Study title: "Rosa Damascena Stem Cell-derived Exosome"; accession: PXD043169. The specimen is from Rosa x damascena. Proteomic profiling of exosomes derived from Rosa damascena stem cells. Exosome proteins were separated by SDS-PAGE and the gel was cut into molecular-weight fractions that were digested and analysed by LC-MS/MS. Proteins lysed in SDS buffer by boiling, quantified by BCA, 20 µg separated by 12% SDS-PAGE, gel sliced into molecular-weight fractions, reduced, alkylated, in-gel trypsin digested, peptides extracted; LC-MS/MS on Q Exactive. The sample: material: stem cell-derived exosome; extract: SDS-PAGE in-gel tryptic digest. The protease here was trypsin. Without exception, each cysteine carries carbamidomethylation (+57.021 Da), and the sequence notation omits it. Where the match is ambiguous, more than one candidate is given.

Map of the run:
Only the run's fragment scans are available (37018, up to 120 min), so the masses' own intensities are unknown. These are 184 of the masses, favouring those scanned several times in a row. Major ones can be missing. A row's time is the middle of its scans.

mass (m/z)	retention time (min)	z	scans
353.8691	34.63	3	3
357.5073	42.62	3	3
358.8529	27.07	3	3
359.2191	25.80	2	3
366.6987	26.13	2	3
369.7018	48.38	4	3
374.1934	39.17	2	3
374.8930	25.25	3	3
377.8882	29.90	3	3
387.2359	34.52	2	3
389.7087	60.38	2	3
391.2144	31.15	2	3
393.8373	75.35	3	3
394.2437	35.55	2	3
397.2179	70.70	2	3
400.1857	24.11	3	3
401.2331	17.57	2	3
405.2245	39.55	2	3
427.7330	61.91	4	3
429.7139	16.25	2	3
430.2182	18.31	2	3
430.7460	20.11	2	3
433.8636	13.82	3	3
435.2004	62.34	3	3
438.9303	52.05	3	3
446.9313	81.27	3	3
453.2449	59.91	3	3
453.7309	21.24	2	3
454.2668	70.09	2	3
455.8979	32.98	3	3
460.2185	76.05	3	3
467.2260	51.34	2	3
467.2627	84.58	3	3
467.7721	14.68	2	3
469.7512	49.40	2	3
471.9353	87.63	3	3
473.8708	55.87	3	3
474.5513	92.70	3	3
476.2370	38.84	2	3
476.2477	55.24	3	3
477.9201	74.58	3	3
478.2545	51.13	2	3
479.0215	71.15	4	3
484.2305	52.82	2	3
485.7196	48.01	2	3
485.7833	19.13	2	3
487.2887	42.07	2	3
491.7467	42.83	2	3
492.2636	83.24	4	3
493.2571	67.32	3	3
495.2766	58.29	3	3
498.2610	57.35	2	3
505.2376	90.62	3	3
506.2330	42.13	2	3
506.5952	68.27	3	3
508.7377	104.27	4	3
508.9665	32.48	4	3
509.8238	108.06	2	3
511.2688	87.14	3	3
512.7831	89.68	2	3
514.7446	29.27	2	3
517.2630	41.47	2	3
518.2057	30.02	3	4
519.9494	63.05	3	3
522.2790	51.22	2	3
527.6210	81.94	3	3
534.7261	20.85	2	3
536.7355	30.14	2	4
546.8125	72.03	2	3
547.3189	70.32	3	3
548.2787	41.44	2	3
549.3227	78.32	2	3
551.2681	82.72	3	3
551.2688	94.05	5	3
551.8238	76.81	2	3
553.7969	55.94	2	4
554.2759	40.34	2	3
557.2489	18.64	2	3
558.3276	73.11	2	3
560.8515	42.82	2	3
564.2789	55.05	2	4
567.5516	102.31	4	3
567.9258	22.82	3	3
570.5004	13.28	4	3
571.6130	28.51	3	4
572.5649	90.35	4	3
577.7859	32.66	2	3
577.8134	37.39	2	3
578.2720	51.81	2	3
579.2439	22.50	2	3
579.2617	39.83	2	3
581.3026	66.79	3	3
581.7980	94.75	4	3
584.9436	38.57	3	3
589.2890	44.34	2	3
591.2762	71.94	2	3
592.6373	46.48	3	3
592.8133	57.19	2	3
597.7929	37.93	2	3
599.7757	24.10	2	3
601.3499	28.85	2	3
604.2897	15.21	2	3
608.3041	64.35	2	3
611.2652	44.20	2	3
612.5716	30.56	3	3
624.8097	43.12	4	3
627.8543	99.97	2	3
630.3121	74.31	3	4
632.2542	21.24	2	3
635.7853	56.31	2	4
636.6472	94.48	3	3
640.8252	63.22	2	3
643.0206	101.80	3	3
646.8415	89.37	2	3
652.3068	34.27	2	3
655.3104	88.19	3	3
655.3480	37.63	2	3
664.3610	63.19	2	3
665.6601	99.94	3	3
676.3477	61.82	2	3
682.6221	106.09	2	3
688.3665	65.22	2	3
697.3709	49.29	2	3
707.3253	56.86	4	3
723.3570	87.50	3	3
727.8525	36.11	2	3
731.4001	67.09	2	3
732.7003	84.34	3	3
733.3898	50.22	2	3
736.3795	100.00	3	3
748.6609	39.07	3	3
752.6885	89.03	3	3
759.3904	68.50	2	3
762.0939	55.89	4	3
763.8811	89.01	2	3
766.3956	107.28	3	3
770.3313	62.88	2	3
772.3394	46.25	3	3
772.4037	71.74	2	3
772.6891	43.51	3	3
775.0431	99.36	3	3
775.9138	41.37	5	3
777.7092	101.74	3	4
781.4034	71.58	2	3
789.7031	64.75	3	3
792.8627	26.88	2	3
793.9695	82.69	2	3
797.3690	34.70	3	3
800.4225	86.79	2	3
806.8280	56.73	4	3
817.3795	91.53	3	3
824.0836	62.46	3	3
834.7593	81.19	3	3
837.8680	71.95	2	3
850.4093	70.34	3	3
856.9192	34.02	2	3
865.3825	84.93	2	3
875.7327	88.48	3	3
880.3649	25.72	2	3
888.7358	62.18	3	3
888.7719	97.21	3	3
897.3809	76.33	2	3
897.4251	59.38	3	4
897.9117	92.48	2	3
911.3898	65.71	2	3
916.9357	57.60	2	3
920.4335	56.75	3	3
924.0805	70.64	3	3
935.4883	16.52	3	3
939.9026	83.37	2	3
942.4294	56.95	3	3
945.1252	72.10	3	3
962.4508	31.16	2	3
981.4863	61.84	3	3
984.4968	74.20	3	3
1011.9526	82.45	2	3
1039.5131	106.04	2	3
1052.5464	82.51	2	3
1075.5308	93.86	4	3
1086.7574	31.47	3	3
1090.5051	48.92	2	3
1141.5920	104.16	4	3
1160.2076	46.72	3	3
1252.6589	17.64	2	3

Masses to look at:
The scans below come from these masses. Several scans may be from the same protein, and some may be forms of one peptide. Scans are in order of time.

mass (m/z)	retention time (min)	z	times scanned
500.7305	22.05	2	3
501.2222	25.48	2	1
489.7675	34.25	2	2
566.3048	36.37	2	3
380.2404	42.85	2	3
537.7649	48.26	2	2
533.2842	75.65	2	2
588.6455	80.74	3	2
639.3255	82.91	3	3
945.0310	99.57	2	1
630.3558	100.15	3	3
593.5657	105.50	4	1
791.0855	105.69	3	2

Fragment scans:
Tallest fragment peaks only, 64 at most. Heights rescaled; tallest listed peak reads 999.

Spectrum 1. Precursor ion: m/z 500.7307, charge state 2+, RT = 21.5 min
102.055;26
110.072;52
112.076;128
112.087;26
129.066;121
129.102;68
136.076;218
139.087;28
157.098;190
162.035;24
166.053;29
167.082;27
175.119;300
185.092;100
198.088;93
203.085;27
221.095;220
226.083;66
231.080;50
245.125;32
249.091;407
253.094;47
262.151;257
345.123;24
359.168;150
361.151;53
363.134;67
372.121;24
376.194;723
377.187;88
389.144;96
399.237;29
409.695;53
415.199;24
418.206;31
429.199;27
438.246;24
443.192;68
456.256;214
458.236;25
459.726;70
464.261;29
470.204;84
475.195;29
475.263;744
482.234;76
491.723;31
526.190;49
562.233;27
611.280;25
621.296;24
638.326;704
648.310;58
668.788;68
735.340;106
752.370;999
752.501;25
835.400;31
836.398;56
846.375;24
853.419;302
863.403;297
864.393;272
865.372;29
Match: M[Oxidation]TNYVNSR (very strong)
From: Putative alpha-mannosidase (RchiOBHm_Chr2g0176471, A0A2P6S6P1, Rosa chinensis)
Explained peaks:
175.12 → y1
262.15 → y2
376.19 → y3
475.26 → y4
638.33 → y5
752.37 → y6
853.42 → y7
249.09 → b2
363.13 → b3
245.13 → y2-NH3
359.17 → y3-NH3
458.24 → y4-NH3
621.30 → y5-NH3
735.34 → y6-NH3
835.40 → y7-H2O
836.40 → y7-NH3
418.21 → y7-H2O 2+
185.09 → b2-CH4SO
231.08 → b2-H2O
345.12 → b3-H2O
221.10 → a2
491.72 → precursor-H2O 2+
112.09 → imm R-NH3
136.08 → imm Y

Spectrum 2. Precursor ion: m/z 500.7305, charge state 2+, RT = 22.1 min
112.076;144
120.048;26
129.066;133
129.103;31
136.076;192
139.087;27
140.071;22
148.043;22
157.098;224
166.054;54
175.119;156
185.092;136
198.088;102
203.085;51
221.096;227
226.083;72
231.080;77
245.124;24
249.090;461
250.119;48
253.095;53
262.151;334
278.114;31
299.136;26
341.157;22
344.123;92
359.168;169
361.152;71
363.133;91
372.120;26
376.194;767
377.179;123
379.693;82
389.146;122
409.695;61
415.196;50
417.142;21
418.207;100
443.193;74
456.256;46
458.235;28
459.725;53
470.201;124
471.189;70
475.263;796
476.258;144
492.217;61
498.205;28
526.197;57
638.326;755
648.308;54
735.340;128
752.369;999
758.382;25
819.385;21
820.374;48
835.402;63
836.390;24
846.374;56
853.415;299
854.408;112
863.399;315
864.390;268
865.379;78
The same precursor as scan 1. Recurring here: that scan's b3, y1, y2, y3, y4, y5, y6 and y7.
Match: M[Oxidation]TNYVNSR (very strong)
From: Putative alpha-mannosidase (RchiOBHm_Chr2g0176471, A0A2P6S6P1, Rosa chinensis)
Explained peaks:
175.12 → y1
262.15 → y2
376.19 → y3
475.26 → y4
638.33 → y5
752.37 → y6
853.42 → y7
249.09 → b2
363.13 → b3
526.20 → b4
245.12 → y2-NH3
359.17 → y3-NH3
458.24 → y4-NH3
735.34 → y6-NH3
835.40 → y7-H2O
836.39 → y7-NH3
418.21 → y7-H2O 2+
185.09 → b2-CH4SO
231.08 → b2-H2O
299.14 → b3-CH4SO
120.05 → a1
221.10 → a2
498.21 → a4
492.22 → precursor-NH3 2+
250.12 → internal NY-CO
278.11 → internal NY
377.18 → internal NYV
136.08 → imm Y

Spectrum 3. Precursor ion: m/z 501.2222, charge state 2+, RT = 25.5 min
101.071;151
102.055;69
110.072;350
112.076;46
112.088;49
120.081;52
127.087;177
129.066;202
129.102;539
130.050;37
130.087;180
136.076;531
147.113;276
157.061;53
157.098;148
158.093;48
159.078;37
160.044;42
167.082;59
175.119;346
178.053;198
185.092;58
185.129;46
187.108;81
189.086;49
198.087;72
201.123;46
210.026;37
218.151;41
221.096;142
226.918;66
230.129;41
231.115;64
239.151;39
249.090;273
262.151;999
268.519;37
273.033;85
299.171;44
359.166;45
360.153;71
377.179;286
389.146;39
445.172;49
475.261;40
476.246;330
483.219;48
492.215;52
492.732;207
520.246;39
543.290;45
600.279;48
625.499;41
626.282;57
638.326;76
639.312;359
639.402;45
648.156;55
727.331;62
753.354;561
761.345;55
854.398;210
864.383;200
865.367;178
Compared with scan 1, the neutral mass is about 0.98 Da heavier. The peaks in common include scan 1's b2, y1 and y2. Moved by the same mass: scan 1's y3 to 377.18, y4 to 476.25, y5 to 639.31, y6 to 753.35, y7 to 854.40.
Match: M[Oxidation]TNYVN[Deamidated]SR (very strong)
From: Putative alpha-mannosidase (RchiOBHm_Chr2g0176471, A0A2P6S6P1, Rosa chinensis)
Explained peaks:
175.12 → y1
262.15 → y2
377.18 → y3
476.25 → y4
639.31 → y5
753.35 → y6
854.40 → y7
249.09 → b2
158.09 → y1-NH3
359.17 → y3-H2O
360.15 → y3-NH3
185.09 → b2-CH4SO
221.10 → a2
492.22 → precursor-H2O 2+
112.09 → imm R-NH3
136.08 → imm Y

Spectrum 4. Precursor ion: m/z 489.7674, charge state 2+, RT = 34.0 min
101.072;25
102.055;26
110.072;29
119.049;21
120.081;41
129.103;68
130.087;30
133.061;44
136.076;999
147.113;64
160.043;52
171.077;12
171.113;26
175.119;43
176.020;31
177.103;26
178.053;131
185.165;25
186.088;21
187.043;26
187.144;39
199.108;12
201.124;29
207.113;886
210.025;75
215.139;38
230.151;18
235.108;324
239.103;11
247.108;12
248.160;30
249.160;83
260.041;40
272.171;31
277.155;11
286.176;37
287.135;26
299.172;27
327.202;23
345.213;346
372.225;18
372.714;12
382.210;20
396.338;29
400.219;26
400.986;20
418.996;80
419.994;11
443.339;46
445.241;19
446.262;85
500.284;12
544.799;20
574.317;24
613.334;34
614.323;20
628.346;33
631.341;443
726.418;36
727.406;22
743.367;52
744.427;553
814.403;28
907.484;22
Match: AYLGQTPTK (very strong)
From: Putative alpha-mannosidase (RchiOBHm_Chr2g0176471, A0A2P6S6P1, Rosa chinensis)
Explained peaks:
147.11 → y1
248.16 → y2
345.21 → y3
446.26 → y4
574.32 → y5
631.34 → y6
744.43 → y7
372.71 → y7 2+
907.48 → y8
235.11 → b2
129.10 → y1-H2O
130.09 → y1-NH3
230.15 → y2-H2O
327.20 → y3-H2O
613.33 → y6-H2O
726.42 → y7-H2O
445.24 → y8-H2O 2+
814.40 → b8-H2O
207.11 → a2
171.11 → internal LG
186.09 → internal GQ
199.11 → internal TP
249.16 → internal YL-CO
277.16 → internal YL
287.14 → internal GQT
299.17 → internal LGQ
400.22 → internal LGQT
101.07 → imm Q
136.08 → imm Y

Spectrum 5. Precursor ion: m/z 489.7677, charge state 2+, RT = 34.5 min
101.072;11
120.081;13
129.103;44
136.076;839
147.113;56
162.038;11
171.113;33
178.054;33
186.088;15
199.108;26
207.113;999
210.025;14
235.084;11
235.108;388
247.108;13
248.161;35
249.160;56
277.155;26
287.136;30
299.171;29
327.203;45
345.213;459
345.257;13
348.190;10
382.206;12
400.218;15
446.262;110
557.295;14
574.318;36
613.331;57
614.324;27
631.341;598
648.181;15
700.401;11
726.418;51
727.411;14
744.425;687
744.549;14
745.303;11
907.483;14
Same precursor as scan 4. The peaks in common include that scan's y1, y2, y3, y4, y5, y6, y7 and y8.
Match: AYLGQTPTK (very strong)
From: Putative alpha-mannosidase (RchiOBHm_Chr2g0176471, A0A2P6S6P1, Rosa chinensis)
Explained peaks:
147.11 → y1
248.16 → y2
345.21 → y3
446.26 → y4
574.32 → y5
631.34 → y6
744.43 → y7
907.48 → y8
235.11 → b2
348.19 → b3
129.10 → y1-H2O
327.20 → y3-H2O
557.30 → y5-NH3
613.33 → y6-H2O
726.42 → y7-H2O
207.11 → a2
171.11 → internal LG
186.09 → internal GQ
199.11 → internal TP
249.16 → internal YL-CO
277.16 → internal YL
287.14 → internal GQT
299.17 → internal LGQ
400.22 → internal LGQT
101.07 → imm Q
136.08 → imm Y

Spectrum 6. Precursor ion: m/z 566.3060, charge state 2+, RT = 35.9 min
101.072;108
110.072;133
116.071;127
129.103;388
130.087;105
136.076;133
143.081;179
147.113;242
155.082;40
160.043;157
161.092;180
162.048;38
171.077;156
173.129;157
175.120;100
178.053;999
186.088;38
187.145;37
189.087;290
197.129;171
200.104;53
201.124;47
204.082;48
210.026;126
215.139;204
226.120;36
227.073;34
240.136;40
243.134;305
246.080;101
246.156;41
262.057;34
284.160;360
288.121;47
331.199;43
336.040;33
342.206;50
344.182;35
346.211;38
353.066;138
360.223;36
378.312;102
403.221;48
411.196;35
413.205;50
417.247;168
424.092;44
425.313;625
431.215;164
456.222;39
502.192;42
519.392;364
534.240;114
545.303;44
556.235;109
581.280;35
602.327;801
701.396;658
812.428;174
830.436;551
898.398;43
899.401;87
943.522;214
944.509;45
Match: STIEVGQGNVK (very strong)
From: Putative alpha-mannosidase (RchiOBHm_Chr2g0176471, A0A2P6S6P1, Rosa chinensis)
Explained peaks:
147.11 → y1
360.22 → y3
417.25 → y4
545.30 → y5
602.33 → y6
701.40 → y7
830.44 → y8
943.52 → y9
189.09 → b2
431.22 → b4
129.10 → y1-H2O
130.09 → y1-NH3
812.43 → y8-H2O
171.08 → b2-H2O
284.16 → b3-H2O
413.21 → b4-H2O
161.09 → a2
403.22 → a4
186.09 → internal GQ
187.15 → internal TI-CO
197.13 → internal TI-H2O
215.14 → internal TI
243.13 → internal IE
344.18 → internal TIE
101.07 → imm Q

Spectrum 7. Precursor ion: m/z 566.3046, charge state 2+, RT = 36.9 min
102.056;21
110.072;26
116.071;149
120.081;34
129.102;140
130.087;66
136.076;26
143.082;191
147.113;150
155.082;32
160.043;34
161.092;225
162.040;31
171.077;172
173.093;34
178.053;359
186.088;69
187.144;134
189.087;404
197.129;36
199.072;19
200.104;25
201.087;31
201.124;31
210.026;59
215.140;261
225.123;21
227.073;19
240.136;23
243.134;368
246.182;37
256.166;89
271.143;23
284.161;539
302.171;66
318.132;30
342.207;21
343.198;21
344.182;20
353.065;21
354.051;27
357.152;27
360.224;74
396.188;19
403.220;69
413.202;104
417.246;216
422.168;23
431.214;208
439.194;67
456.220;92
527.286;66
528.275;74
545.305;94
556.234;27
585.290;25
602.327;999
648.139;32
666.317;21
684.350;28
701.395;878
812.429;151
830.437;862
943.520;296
The same precursor as scan 6. Recurring here: that scan's y1, y3, y4, y5, y6, y7, y8 and y9.
Match: STIEVGQGNVK (very strong)
From: Putative alpha-mannosidase (RchiOBHm_Chr2g0176471, A0A2P6S6P1, Rosa chinensis)
Explained peaks:
147.11 → y1
246.18 → y2
360.22 → y3
417.25 → y4
545.31 → y5
602.33 → y6
701.40 → y7
830.44 → y8
943.52 → y9
189.09 → b2
302.17 → b3
431.21 → b4
129.10 → y1-H2O
130.09 → y1-NH3
343.20 → y3-NH3
528.28 → y5-NH3
812.43 → y8-H2O
171.08 → b2-H2O
284.16 → b3-H2O
413.20 → b4-H2O
161.09 → a2
403.22 → a4
186.09 → internal GQ
187.14 → internal TI-CO
197.13 → internal TI-H2O
215.14 → internal TI
225.12 → internal IE-H2O
243.13 → internal IE
271.14 → internal GNV
344.18 → internal TIE
357.15 → internal GQGN
102.06 → imm E

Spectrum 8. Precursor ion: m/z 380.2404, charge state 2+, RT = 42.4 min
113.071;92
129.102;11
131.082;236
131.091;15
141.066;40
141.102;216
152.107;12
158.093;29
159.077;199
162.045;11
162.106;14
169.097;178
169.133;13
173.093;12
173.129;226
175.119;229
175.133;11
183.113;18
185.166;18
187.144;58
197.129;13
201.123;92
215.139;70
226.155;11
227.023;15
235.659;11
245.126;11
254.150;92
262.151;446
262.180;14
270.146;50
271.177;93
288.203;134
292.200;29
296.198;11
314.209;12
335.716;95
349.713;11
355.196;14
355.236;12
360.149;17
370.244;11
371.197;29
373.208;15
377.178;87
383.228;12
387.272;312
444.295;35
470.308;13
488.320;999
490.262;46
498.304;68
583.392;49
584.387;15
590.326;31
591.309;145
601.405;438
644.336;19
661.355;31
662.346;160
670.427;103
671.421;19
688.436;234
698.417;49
Match: ASLTVIR (very strong)
From: Putative alpha-mannosidase (RchiOBHm_Chr2g0176471, A0A2P6S6P1, Rosa chinensis)
Explained peaks:
175.12 → y1
288.20 → y2
387.27 → y3
488.32 → y4
601.41 → y5
688.44 → y6
159.08 → b2
373.21 → b4
158.09 → y1-NH3
271.18 → y2-NH3
370.24 → y3-NH3
470.31 → y4-H2O
235.66 → y4-H2O 2+
583.39 → y5-H2O
292.20 → y5-H2O 2+
670.43 → y6-H2O
335.72 → y6-H2O 2+
141.07 → b2-H2O
254.15 → b3-H2O
355.20 → b4-H2O
131.08 → a2
173.13 → internal SL-CO
183.11 → internal SL-H2O
187.14 → internal LT-CO
197.13 → internal LT-H2O
201.12 → internal SL
215.14 → internal LT
296.20 → internal LTV-H2O
314.21 → internal LTV

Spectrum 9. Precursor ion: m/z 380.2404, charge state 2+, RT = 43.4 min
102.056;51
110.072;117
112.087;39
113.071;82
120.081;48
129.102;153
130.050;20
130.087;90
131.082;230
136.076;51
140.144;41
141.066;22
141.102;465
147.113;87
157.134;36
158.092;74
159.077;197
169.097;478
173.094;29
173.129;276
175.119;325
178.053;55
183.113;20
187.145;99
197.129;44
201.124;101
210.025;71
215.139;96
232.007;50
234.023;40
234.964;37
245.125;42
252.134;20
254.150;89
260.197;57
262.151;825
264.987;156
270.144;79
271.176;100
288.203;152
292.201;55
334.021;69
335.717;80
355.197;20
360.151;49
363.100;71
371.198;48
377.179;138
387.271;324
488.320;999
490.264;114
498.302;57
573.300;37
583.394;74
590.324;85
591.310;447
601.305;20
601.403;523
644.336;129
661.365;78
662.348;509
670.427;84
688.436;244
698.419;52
Same precursor as scan 8. Recurring here: scan 8's b2, y1, y2, y3, y4, y5 and y6.
Match: ASLTVIR (very strong)
From: Putative alpha-mannosidase (RchiOBHm_Chr2g0176471, A0A2P6S6P1, Rosa chinensis)
Explained peaks:
175.12 → y1
288.20 → y2
387.27 → y3
488.32 → y4
601.40 → y5
688.44 → y6
159.08 → b2
158.09 → y1-NH3
271.18 → y2-NH3
583.39 → y5-H2O
292.20 → y5-H2O 2+
670.43 → y6-H2O
335.72 → y6-H2O 2+
141.07 → b2-H2O
254.15 → b3-H2O
355.20 → b4-H2O
131.08 → a2
112.09 → imm R-NH3

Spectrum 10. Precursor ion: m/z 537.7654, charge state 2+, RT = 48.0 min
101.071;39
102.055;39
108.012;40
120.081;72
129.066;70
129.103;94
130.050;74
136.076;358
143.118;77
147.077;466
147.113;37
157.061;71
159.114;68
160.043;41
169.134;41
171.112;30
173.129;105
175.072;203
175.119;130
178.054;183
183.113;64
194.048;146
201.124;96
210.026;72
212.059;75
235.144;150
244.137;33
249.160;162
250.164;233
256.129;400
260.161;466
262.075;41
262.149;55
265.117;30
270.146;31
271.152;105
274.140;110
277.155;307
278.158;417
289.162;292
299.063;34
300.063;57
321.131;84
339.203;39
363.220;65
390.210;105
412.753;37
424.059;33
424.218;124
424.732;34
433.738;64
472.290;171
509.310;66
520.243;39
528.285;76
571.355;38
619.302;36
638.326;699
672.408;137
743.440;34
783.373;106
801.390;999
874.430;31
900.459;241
Match: SSVYTFQSR (very strong)
From: Putative alpha-mannosidase (RchiOBHm_Chr2g0176471, A0A2P6S6P1, Rosa chinensis)
Explained peaks:
175.12 → y1
262.15 → y2
390.21 → y3
638.33 → y5
801.39 → y6
900.46 → y7
175.07 → b2
274.14 → b3
244.14 → y2-H2O
783.37 → y6-H2O
157.06 → b2-H2O
256.13 → b3-H2O
520.24 → b5-H2O
147.08 → a2
265.12 → internal YT
101.07 → imm Q
120.08 → imm F
136.08 → imm Y

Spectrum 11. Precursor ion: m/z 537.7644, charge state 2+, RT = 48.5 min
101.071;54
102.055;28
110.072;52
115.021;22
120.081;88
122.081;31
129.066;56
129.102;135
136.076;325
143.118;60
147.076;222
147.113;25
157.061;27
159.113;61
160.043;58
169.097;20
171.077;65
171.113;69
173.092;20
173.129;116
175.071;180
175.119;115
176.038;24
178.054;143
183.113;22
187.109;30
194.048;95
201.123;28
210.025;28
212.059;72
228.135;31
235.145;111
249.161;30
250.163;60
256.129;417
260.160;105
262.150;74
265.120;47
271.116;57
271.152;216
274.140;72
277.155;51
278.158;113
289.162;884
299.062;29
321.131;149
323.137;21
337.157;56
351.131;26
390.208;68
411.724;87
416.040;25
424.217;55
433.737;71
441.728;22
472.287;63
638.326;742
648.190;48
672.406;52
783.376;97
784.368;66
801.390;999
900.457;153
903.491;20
The same precursor as scan 10. The peaks in common include scan 10's b2, b3, y1, y2, y3, y5, y6 and y7.
Match: SSVYTFQSR (very strong)
From: Putative alpha-mannosidase (RchiOBHm_Chr2g0176471, A0A2P6S6P1, Rosa chinensis)
Explained peaks:
175.12 → y1
262.15 → y2
390.21 → y3
638.33 → y5
801.39 → y6
900.46 → y7
175.07 → b2
274.14 → b3
783.38 → y6-H2O
784.37 → y6-NH3
441.73 → y7-H2O 2+
157.06 → b2-H2O
256.13 → b3-H2O
147.08 → a2
159.11 → internal SV-CO
169.10 → internal SV-H2O
187.11 → internal SV
265.12 → internal YT
101.07 → imm Q
120.08 → imm F
136.08 → imm Y

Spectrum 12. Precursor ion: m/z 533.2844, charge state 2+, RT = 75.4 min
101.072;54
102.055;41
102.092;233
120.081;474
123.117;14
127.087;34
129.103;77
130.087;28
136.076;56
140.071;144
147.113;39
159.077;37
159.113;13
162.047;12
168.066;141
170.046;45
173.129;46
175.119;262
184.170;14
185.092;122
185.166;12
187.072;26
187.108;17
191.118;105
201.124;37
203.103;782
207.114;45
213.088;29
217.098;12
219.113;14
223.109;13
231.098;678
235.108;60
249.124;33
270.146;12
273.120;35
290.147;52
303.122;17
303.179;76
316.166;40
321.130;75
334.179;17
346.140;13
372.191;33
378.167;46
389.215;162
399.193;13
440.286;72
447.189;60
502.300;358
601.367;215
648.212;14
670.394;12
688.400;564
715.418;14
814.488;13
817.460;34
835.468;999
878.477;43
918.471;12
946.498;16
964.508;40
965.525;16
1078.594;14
Match: TEFSVLVDR (very strong)
From: Putative alpha-mannosidase (RchiOBHm_Chr2g0176471, A0A2P6S6P1, Rosa chinensis)
Explained peaks:
175.12 → y1
290.15 → y2
389.22 → y3
502.30 → y4
601.37 → y5
688.40 → y6
835.47 → y7
964.51 → y8
231.10 → b2
378.17 → b3
273.12 → y2-NH3
372.19 → y3-NH3
670.39 → y6-H2O
817.46 → y7-H2O
946.50 → y8-H2O
213.09 → b2-H2O
447.19 → b4-H2O
203.10 → a2
159.11 → internal SV-CO
187.11 → internal SV
207.11 → internal FS-CO
217.10 → internal FS-H2O
235.11 → internal FS
316.17 → internal FSV-H2O
334.18 → internal FSV
102.06 → imm E
120.08 → imm F

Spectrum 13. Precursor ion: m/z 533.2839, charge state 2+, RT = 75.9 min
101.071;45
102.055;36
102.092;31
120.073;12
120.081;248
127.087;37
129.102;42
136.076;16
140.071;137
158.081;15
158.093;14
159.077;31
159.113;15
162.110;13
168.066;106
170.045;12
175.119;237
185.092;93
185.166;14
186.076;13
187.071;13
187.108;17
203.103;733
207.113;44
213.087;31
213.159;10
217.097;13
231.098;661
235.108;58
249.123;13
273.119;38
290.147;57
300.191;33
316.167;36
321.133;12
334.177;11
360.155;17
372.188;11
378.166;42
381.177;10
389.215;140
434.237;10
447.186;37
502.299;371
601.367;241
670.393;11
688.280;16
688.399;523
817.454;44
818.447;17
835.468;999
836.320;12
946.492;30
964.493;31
The same precursor as scan 12. Shared peaks include that scan's b3, y1, y2, y3, y4, y5, y6 and y7.
Match: TEFSVLVDR (very strong)
From: Putative alpha-mannosidase (RchiOBHm_Chr2g0176471, A0A2P6S6P1, Rosa chinensis)
Explained peaks:
175.12 → y1
290.15 → y2
389.22 → y3
502.30 → y4
601.37 → y5
688.40 → y6
835.47 → y7
231.10 → b2
378.17 → b3
158.09 → y1-NH3
273.12 → y2-NH3
372.19 → y3-NH3
670.39 → y6-H2O
817.45 → y7-H2O
818.45 → y7-NH3
946.49 → y8-H2O
213.09 → b2-H2O
360.16 → b3-H2O
447.19 → b4-H2O
203.10 → a2
159.11 → internal SV-CO
185.17 → internal VL-CO
187.11 → internal SV
207.11 → internal FS-CO
213.16 → internal VL
217.10 → internal FS-H2O
235.11 → internal FS
300.19 → internal SVL
316.17 → internal FSV-H2O
334.18 → internal FSV
102.06 → imm E
120.08 → imm F

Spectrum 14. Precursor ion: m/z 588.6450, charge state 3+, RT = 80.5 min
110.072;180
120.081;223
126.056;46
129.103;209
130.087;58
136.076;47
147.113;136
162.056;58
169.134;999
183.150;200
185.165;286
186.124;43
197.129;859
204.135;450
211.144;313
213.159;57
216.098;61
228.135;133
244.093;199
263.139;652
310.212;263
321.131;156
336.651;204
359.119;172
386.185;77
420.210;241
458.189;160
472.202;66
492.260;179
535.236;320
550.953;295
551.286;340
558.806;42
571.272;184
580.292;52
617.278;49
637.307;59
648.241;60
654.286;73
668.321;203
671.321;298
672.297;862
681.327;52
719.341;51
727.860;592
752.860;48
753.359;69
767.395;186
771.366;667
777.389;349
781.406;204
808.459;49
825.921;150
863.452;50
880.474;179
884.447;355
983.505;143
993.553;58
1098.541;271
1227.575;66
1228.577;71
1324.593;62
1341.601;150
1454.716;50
Match: IPVINEDVIVHDSEGK (very strong)
From: Putative alpha-mannosidase (RchiOBHm_Chr2g0176471, A0A2P6S6P1, Rosa chinensis)
Explained peaks:
147.11 → y1
204.14 → y2
420.21 → y4
535.24 → y5
672.30 → y6
336.65 → y6 2+
771.37 → y7
386.19 → y7 2+
884.45 → y8
983.51 → y9
492.26 → y9 2+
1098.54 → y10
1227.58 → y11
671.32 → y12 2+
1454.72 → y13
727.86 → y13 2+
777.39 → y14 2+
825.92 → y15 2+
550.95 → y15 3+
211.14 → b2
310.21 → b3
781.41 → b7
880.47 → b8
993.55 → b9
129.10 → y1-H2O
130.09 → y1-NH3
186.12 → y2-H2O
654.29 → y6-H2O
753.36 → y7-H2O
1324.59 → y12-NH3
719.34 → y13-NH3 2+
863.45 → b8-NH3
183.15 → a2
169.13 → internal PV-CO
185.17 → internal VI-CO
197.13 → internal PV
213.16 → internal VI
216.10 → internal NE-CO
228.14 → internal IN
244.09 → internal NE
359.12 → internal NED
458.19 → internal NEDV
472.20 → internal INED
668.32 → internal PVINED
110.07 → imm H
551.29 → y15 3+ 13C
1228.58 → y11 13C

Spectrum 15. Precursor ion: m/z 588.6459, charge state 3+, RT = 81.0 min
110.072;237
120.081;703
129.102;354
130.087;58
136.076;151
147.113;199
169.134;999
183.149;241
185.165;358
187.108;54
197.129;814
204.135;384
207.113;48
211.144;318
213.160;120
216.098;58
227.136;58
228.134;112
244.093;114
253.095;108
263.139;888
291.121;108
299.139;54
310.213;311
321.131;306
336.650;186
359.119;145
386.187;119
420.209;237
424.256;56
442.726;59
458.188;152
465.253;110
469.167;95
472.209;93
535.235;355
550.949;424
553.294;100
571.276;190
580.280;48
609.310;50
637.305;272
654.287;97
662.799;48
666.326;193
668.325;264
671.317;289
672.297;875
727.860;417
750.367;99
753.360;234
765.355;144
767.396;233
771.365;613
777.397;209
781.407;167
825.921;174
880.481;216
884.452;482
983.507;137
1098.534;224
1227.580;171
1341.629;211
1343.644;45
The same precursor as scan 14. Shared peaks include scan 14's y9, y10, y11, y12 2+, y13 2+, y14 2+, y15 2+ and y15 3+.
Match: IPVINEDVIVHDSEGK (very strong)
From: Putative alpha-mannosidase (RchiOBHm_Chr2g0176471, A0A2P6S6P1, Rosa chinensis)
Explained peaks:
147.11 → y1
204.14 → y2
420.21 → y4
535.24 → y5
672.30 → y6
336.65 → y6 2+
771.37 → y7
386.19 → y7 2+
884.45 → y8
442.73 → y8 2+
983.51 → y9
1098.53 → y10
1227.58 → y11
1341.63 → y12
671.32 → y12 2+
727.86 → y13 2+
777.40 → y14 2+
825.92 → y15 2+
550.95 → y15 3+
211.14 → b2
310.21 → b3
781.41 → b7
880.48 → b8
129.10 → y1-H2O
130.09 → y1-NH3
187.11 → y2-NH3
654.29 → y6-H2O
753.36 → y7-H2O
662.80 → y12-NH3 2+
183.15 → a2
169.13 → internal PV-CO
185.17 → internal VI-CO
197.13 → internal PV
213.16 → internal VI
216.10 → internal NE-CO
228.13 → internal IN
244.09 → internal NE
253.10 → internal HD
359.12 → internal NED
424.26 → internal PVIN
458.19 → internal NEDV
469.17 → internal HDSE
553.29 → internal PVINE
668.33 → internal PVINED
110.07 → imm H

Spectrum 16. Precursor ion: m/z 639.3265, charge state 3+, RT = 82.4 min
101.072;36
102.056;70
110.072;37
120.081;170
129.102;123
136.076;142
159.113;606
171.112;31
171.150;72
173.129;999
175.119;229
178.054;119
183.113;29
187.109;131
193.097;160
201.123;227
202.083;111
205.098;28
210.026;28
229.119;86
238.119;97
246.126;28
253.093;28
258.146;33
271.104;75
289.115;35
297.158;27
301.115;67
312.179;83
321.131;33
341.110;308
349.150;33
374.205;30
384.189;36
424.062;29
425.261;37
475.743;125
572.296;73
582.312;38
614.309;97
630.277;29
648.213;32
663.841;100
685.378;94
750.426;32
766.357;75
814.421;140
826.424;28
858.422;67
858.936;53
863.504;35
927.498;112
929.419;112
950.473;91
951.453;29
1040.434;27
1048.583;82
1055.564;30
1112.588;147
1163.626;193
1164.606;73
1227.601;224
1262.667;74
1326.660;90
Match: SLGGSSTVDGQIELM[Oxidation]LHR (very strong)
From: Putative alpha-mannosidase (RchiOBHm_Chr2g0176471, A0A2P6S6P1, Rosa chinensis)
Explained peaks:
175.12 → y1
312.18 → y2
425.26 → y3
572.30 → y4
685.38 → y5
814.42 → y6
927.50 → y7
1055.56 → y8
1112.59 → y9
1227.60 → y10
614.31 → y10 2+
1326.66 → y11
663.84 → y11 2+
858.42 → y16 2+
201.12 → b2
258.15 → b3
750.43 → y6-CH4SO
863.50 → y7-CH4SO
1048.58 → y9-CH4SO
582.31 → y10-CH4SO 2+
826.42 → y16-CH4SO 2+
183.11 → b2-H2O
297.16 → b4-H2O
384.19 → b5-H2O
173.13 → a2
171.11 → internal LG
202.08 → internal GGS
289.12 → internal GGSS
301.12 → internal DGQ
101.07 → imm Q
102.06 → imm E
110.07 → imm H

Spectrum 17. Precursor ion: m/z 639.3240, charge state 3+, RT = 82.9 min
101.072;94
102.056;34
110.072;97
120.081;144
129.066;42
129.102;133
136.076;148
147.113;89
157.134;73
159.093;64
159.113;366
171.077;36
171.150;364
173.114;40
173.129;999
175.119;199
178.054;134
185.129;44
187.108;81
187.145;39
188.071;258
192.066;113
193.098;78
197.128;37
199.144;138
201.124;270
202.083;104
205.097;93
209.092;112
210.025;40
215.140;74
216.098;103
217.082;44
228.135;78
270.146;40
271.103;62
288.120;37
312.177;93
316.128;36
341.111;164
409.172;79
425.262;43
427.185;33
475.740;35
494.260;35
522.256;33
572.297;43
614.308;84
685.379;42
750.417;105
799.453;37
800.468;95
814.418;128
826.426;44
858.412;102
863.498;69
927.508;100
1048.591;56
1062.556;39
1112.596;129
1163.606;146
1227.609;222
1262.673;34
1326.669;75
Same precursor as scan 16. The peaks in common include scan 16's y5, y6, y7, y9, y10, y10 2+, y11 and y16 2+.
Match: SLGGSSTVDGQIELM[Oxidation]LHR (very strong)
From: Putative alpha-mannosidase (RchiOBHm_Chr2g0176471, A0A2P6S6P1, Rosa chinensis)
Explained peaks:
175.12 → y1
312.18 → y2
425.26 → y3
572.30 → y4
685.38 → y5
814.42 → y6
927.51 → y7
1112.60 → y9
1227.61 → y10
614.31 → y10 2+
1326.67 → y11
858.41 → y16 2+
201.12 → b2
1048.59 → y9-CH4SO
826.43 → y16-CH4SO 2+
173.13 → a2
202.08 → internal GGS
228.14 → internal LGG
101.07 → imm Q
102.06 → imm E
110.07 → imm H

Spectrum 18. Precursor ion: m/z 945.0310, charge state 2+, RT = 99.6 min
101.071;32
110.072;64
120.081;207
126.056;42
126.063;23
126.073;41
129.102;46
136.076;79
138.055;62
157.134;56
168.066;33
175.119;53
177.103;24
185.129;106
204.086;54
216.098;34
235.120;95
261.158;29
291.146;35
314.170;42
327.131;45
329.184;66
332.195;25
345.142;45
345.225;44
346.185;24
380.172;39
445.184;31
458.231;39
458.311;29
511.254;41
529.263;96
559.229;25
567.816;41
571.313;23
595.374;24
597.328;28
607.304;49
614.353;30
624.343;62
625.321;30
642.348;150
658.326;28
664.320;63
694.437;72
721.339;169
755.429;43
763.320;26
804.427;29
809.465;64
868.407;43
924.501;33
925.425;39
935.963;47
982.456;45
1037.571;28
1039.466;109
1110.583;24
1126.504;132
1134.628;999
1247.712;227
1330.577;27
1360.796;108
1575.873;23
Match: AIESQLLPLDDVHLGLR (very strong)
From: Putative alpha-mannosidase (RchiOBHm_Chr2g0176471, A0A2P6S6P1, Rosa chinensis)
Explained peaks:
175.12 → y1
345.23 → y3
458.31 → y4
595.37 → y5
694.44 → y6
809.47 → y7
924.50 → y8
1037.57 → y9
1134.63 → y10
567.82 → y10 2+
1247.71 → y11
1360.80 → y12
1575.87 → y14
185.13 → b2
314.17 → b3
529.26 → b5
642.35 → b6
755.43 → b7
511.25 → b5-H2O
624.34 → b6-H2O
625.32 → b6-NH3
157.13 → a2
614.35 → a6
216.10 → internal SQ
327.13 → internal ESQ-H2O
329.18 → internal SQL
345.14 → internal ESQ
101.07 → imm Q
110.07 → imm H

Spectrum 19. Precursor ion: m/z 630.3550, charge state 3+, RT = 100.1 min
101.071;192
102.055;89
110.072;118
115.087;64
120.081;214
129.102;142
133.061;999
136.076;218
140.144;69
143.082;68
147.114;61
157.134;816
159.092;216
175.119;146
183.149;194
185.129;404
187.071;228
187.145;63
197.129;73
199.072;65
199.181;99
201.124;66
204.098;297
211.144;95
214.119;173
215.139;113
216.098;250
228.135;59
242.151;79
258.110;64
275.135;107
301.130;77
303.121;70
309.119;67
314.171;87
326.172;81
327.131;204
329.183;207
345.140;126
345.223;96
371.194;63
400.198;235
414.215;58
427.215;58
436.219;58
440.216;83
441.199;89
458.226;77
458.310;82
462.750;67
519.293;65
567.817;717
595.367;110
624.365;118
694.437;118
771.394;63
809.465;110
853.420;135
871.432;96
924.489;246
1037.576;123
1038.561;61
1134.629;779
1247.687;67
Same neutral mass as scan 18, in a different charge state. Recurring here: that scan's y4, y5, y6, y7, y8, y9, y10 and y10 2+.
Match: AIESQLLPLDDVHLGLR (very strong)
From: Putative alpha-mannosidase (RchiOBHm_Chr2g0176471, A0A2P6S6P1, Rosa chinensis)
Explained peaks:
175.12 → y1
345.22 → y3
458.31 → y4
595.37 → y5
694.44 → y6
809.47 → y7
924.49 → y8
462.75 → y8 2+
1037.58 → y9
519.29 → y9 2+
1134.63 → y10
567.82 → y10 2+
624.37 → y11 2+
185.13 → b2
314.17 → b3
157.13 → a2
183.15 → internal LP-CO
211.14 → internal LP
216.10 → internal SQ
242.15 → internal QL
326.17 → internal PLD
327.13 → internal ESQ-H2O
329.18 → internal SQL
345.14 → internal ESQ
441.20 → internal PLDD
458.23 → internal IESQ
101.07 → imm Q
102.06 → imm E
110.07 → imm H

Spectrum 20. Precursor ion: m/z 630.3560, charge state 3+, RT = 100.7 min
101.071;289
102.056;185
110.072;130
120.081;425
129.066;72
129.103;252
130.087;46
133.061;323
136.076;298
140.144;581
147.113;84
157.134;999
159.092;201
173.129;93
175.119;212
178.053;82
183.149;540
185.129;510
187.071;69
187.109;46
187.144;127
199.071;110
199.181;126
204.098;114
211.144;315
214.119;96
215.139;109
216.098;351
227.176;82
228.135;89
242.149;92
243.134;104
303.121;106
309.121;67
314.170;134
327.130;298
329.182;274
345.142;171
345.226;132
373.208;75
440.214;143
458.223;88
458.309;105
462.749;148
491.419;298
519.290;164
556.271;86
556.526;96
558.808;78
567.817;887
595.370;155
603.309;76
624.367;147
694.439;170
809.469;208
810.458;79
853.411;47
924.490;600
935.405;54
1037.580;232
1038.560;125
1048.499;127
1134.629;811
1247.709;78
The same neutral mass as scan 18, in a different charge state. Shared peaks include that scan's y5, y6, y7, y8, y9, y10, y10 2+ and y11.
Match: AIESQLLPLDDVHLGLR (very strong)
From: Putative alpha-mannosidase (RchiOBHm_Chr2g0176471, A0A2P6S6P1, Rosa chinensis)
Explained peaks:
175.12 → y1
345.23 → y3
458.31 → y4
595.37 → y5
694.44 → y6
809.47 → y7
924.49 → y8
462.75 → y8 2+
1037.58 → y9
519.29 → y9 2+
1134.63 → y10
567.82 → y10 2+
1247.71 → y11
624.37 → y11 2+
185.13 → b2
314.17 → b3
558.81 → y10-H2O 2+
157.13 → a2
183.15 → internal LP-CO
199.18 → internal LL-CO
211.14 → internal LP
215.14 → internal IE-CO
216.10 → internal SQ
227.18 → internal LL
242.15 → internal QL
243.13 → internal IE
327.13 → internal ESQ-H2O
329.18 → internal SQL
345.14 → internal ESQ
458.22 → internal IESQ
101.07 → imm Q
102.06 → imm E
110.07 → imm H

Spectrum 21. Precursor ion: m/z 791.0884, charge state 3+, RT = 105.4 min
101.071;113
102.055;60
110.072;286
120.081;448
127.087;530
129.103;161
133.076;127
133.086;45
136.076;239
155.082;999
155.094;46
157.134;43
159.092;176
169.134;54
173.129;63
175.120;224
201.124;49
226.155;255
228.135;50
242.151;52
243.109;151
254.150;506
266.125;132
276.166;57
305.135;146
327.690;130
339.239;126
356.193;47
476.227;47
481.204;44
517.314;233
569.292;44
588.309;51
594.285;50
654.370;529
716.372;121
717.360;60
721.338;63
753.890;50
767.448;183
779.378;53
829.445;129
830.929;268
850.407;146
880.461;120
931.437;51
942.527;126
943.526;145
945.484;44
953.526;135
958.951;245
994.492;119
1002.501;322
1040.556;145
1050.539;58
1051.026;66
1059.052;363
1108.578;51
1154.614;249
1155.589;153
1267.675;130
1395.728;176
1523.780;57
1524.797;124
Match: GPVIDEVHQQINSWIHQITR picked at isotope +1 (very strong)
From: Putative alpha-mannosidase (RchiOBHm_Chr2g0176471, A0A2P6S6P1, Rosa chinensis)
Explained peaks:
175.12 → y1
276.17 → y2
517.31 → y4
654.37 → y5
327.69 → y5 2+
767.45 → y6
953.53 → y7
1040.56 → y8
1154.61 → y9
1267.68 → y10
1395.73 → y11
1523.78 → y12
830.93 → y13 2+
880.46 → y14 2+
1002.50 → y16 2+
1059.05 → y17 2+
1108.58 → y18 2+
155.08 → b2
254.15 → b3
569.29 → y9-NH3 2+
753.89 → y12-NH3 2+
1050.54 → y17-NH3 2+
127.09 → a2
226.16 → a3
228.14 → internal IN
242.15 → internal QI
266.13 → internal HQ
356.19 → internal QIN
481.20 → internal DEVH
101.07 → imm Q
102.06 → imm E
110.07 → imm H
159.09 → imm W
1524.80 → y12 13C

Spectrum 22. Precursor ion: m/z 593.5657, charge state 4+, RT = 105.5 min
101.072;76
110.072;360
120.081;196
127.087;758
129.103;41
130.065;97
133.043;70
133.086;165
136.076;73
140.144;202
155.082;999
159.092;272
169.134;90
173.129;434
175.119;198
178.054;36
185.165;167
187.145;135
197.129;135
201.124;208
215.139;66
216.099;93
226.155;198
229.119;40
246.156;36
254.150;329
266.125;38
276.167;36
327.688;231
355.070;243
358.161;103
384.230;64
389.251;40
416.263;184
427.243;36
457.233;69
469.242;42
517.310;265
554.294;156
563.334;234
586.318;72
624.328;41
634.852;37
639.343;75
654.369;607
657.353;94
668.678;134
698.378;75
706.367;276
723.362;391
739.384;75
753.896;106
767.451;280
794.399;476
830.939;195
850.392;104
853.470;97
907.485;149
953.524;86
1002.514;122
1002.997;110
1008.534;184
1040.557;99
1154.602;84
Match: GPVIDEVHQQINSWIHQITR picked at isotope +1 (very strong)
From: Putative alpha-mannosidase (RchiOBHm_Chr2g0176471, A0A2P6S6P1, Rosa chinensis)
Explained peaks:
175.12 → y1
276.17 → y2
389.25 → y3
517.31 → y4
654.37 → y5
327.69 → y5 2+
767.45 → y6
384.23 → y6 2+
953.52 → y7
1040.56 → y8
1154.60 → y9
698.38 → y11 2+
830.94 → y13 2+
554.29 → y13 3+
1002.51 → y16 2+
668.68 → y16 3+
706.37 → y17 3+
155.08 → b2
254.15 → b3
753.90 → y12-NH3 2+
127.09 → a2
226.16 → a3
169.13 → internal PV-CO
187.15 → internal IT-CO
197.13 → internal PV
201.12 → internal ID-CO
215.14 → internal IT
229.12 → internal ID
266.13 → internal HQ
358.16 → internal IDE
457.23 → internal VIDE
101.07 → imm Q
110.07 → imm H
159.09 → imm W

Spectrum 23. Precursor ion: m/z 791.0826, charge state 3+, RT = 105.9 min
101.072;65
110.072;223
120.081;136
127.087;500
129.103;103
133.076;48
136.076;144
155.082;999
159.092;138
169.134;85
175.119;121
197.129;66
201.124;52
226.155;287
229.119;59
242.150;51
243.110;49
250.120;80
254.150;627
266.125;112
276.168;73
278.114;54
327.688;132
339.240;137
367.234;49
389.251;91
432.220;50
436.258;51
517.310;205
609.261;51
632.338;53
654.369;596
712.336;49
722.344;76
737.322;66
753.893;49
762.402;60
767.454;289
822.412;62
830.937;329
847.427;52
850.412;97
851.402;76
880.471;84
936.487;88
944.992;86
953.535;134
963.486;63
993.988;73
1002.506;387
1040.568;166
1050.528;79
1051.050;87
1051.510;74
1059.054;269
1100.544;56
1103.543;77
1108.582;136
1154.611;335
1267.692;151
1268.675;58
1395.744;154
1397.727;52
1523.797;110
Match: GPVIDEVHQQINSWIHQITR picked at isotope +1 (very strong)
From: Putative alpha-mannosidase (RchiOBHm_Chr2g0176471, A0A2P6S6P1, Rosa chinensis)
Explained peaks:
175.12 → y1
276.17 → y2
389.25 → y3
517.31 → y4
654.37 → y5
327.69 → y5 2+
767.45 → y6
953.54 → y7
1040.57 → y8
1154.61 → y9
1267.69 → y10
1395.74 → y11
1523.80 → y12
762.40 → y12 2+
830.94 → y13 2+
880.47 → y14 2+
944.99 → y15 2+
1002.51 → y16 2+
1059.05 → y17 2+
1108.58 → y18 2+
155.08 → b2
254.15 → b3
367.23 → b4
847.43 → b8
1103.54 → b10
753.89 → y12-NH3 2+
993.99 → y16-NH3 2+
1050.53 → y17-NH3 2+
127.09 → a2
226.16 → a3
339.24 → a4
169.13 → internal PV-CO
197.13 → internal PV
201.12 → internal ID-CO
229.12 → internal ID
242.15 → internal QI
266.13 → internal HQ
101.07 → imm Q
110.07 → imm H
159.09 → imm W

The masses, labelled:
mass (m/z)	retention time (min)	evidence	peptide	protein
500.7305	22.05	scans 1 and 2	M[Oxidation]TNYVNSR	Putative alpha-mannosidase (A0A2P6S6P1)
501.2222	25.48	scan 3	M[Oxidation]TNYVN[Deamidated]SR	Putative alpha-mannosidase (A0A2P6S6P1)
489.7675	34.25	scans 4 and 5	AYLGQTPTK	Putative alpha-mannosidase (A0A2P6S6P1)
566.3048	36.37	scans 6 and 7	STIEVGQGNVK	Putative alpha-mannosidase (A0A2P6S6P1)
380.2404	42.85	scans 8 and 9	ASLTVIR	Putative alpha-mannosidase (A0A2P6S6P1)
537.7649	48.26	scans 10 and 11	SSVYTFQSR	Putative alpha-mannosidase (A0A2P6S6P1)
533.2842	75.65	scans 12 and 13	TEFSVLVDR	Putative alpha-mannosidase (A0A2P6S6P1)
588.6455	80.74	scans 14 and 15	IPVINEDVIVHDSEGK	Putative alpha-mannosidase (A0A2P6S6P1)
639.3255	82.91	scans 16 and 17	SLGGSSTVDGQIELM[Oxidation]LHR	Putative alpha-mannosidase (A0A2P6S6P1)
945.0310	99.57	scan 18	AIESQLLPLDDVHLGLR	Putative alpha-mannosidase (A0A2P6S6P1)
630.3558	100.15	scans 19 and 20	AIESQLLPLDDVHLGLR	Putative alpha-mannosidase (A0A2P6S6P1)
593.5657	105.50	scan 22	GPVIDEVHQQINSWIHQITR picked at isotope +1	Putative alpha-mannosidase (A0A2P6S6P1)
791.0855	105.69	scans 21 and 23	GPVIDEVHQQINSWIHQITR picked at isotope +1	Putative alpha-mannosidase (A0A2P6S6P1)

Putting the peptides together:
- Scans 1, 2, 3, 4, 5, 6, 7, 8, 9, 10, 11, 12, 13, 14, 15, 16, 17, 18, 19, 20, 21, 22 and 23: 10 peptides of Putative alpha-mannosidase (RchiOBHm_Chr2g0176471, A0A2P6S6P1, Rosa chinensis). These scans cover residues 72-104, 110-118, 153-161, 164-174, 184-191, 241-267 and 354-380 of its 597 residues.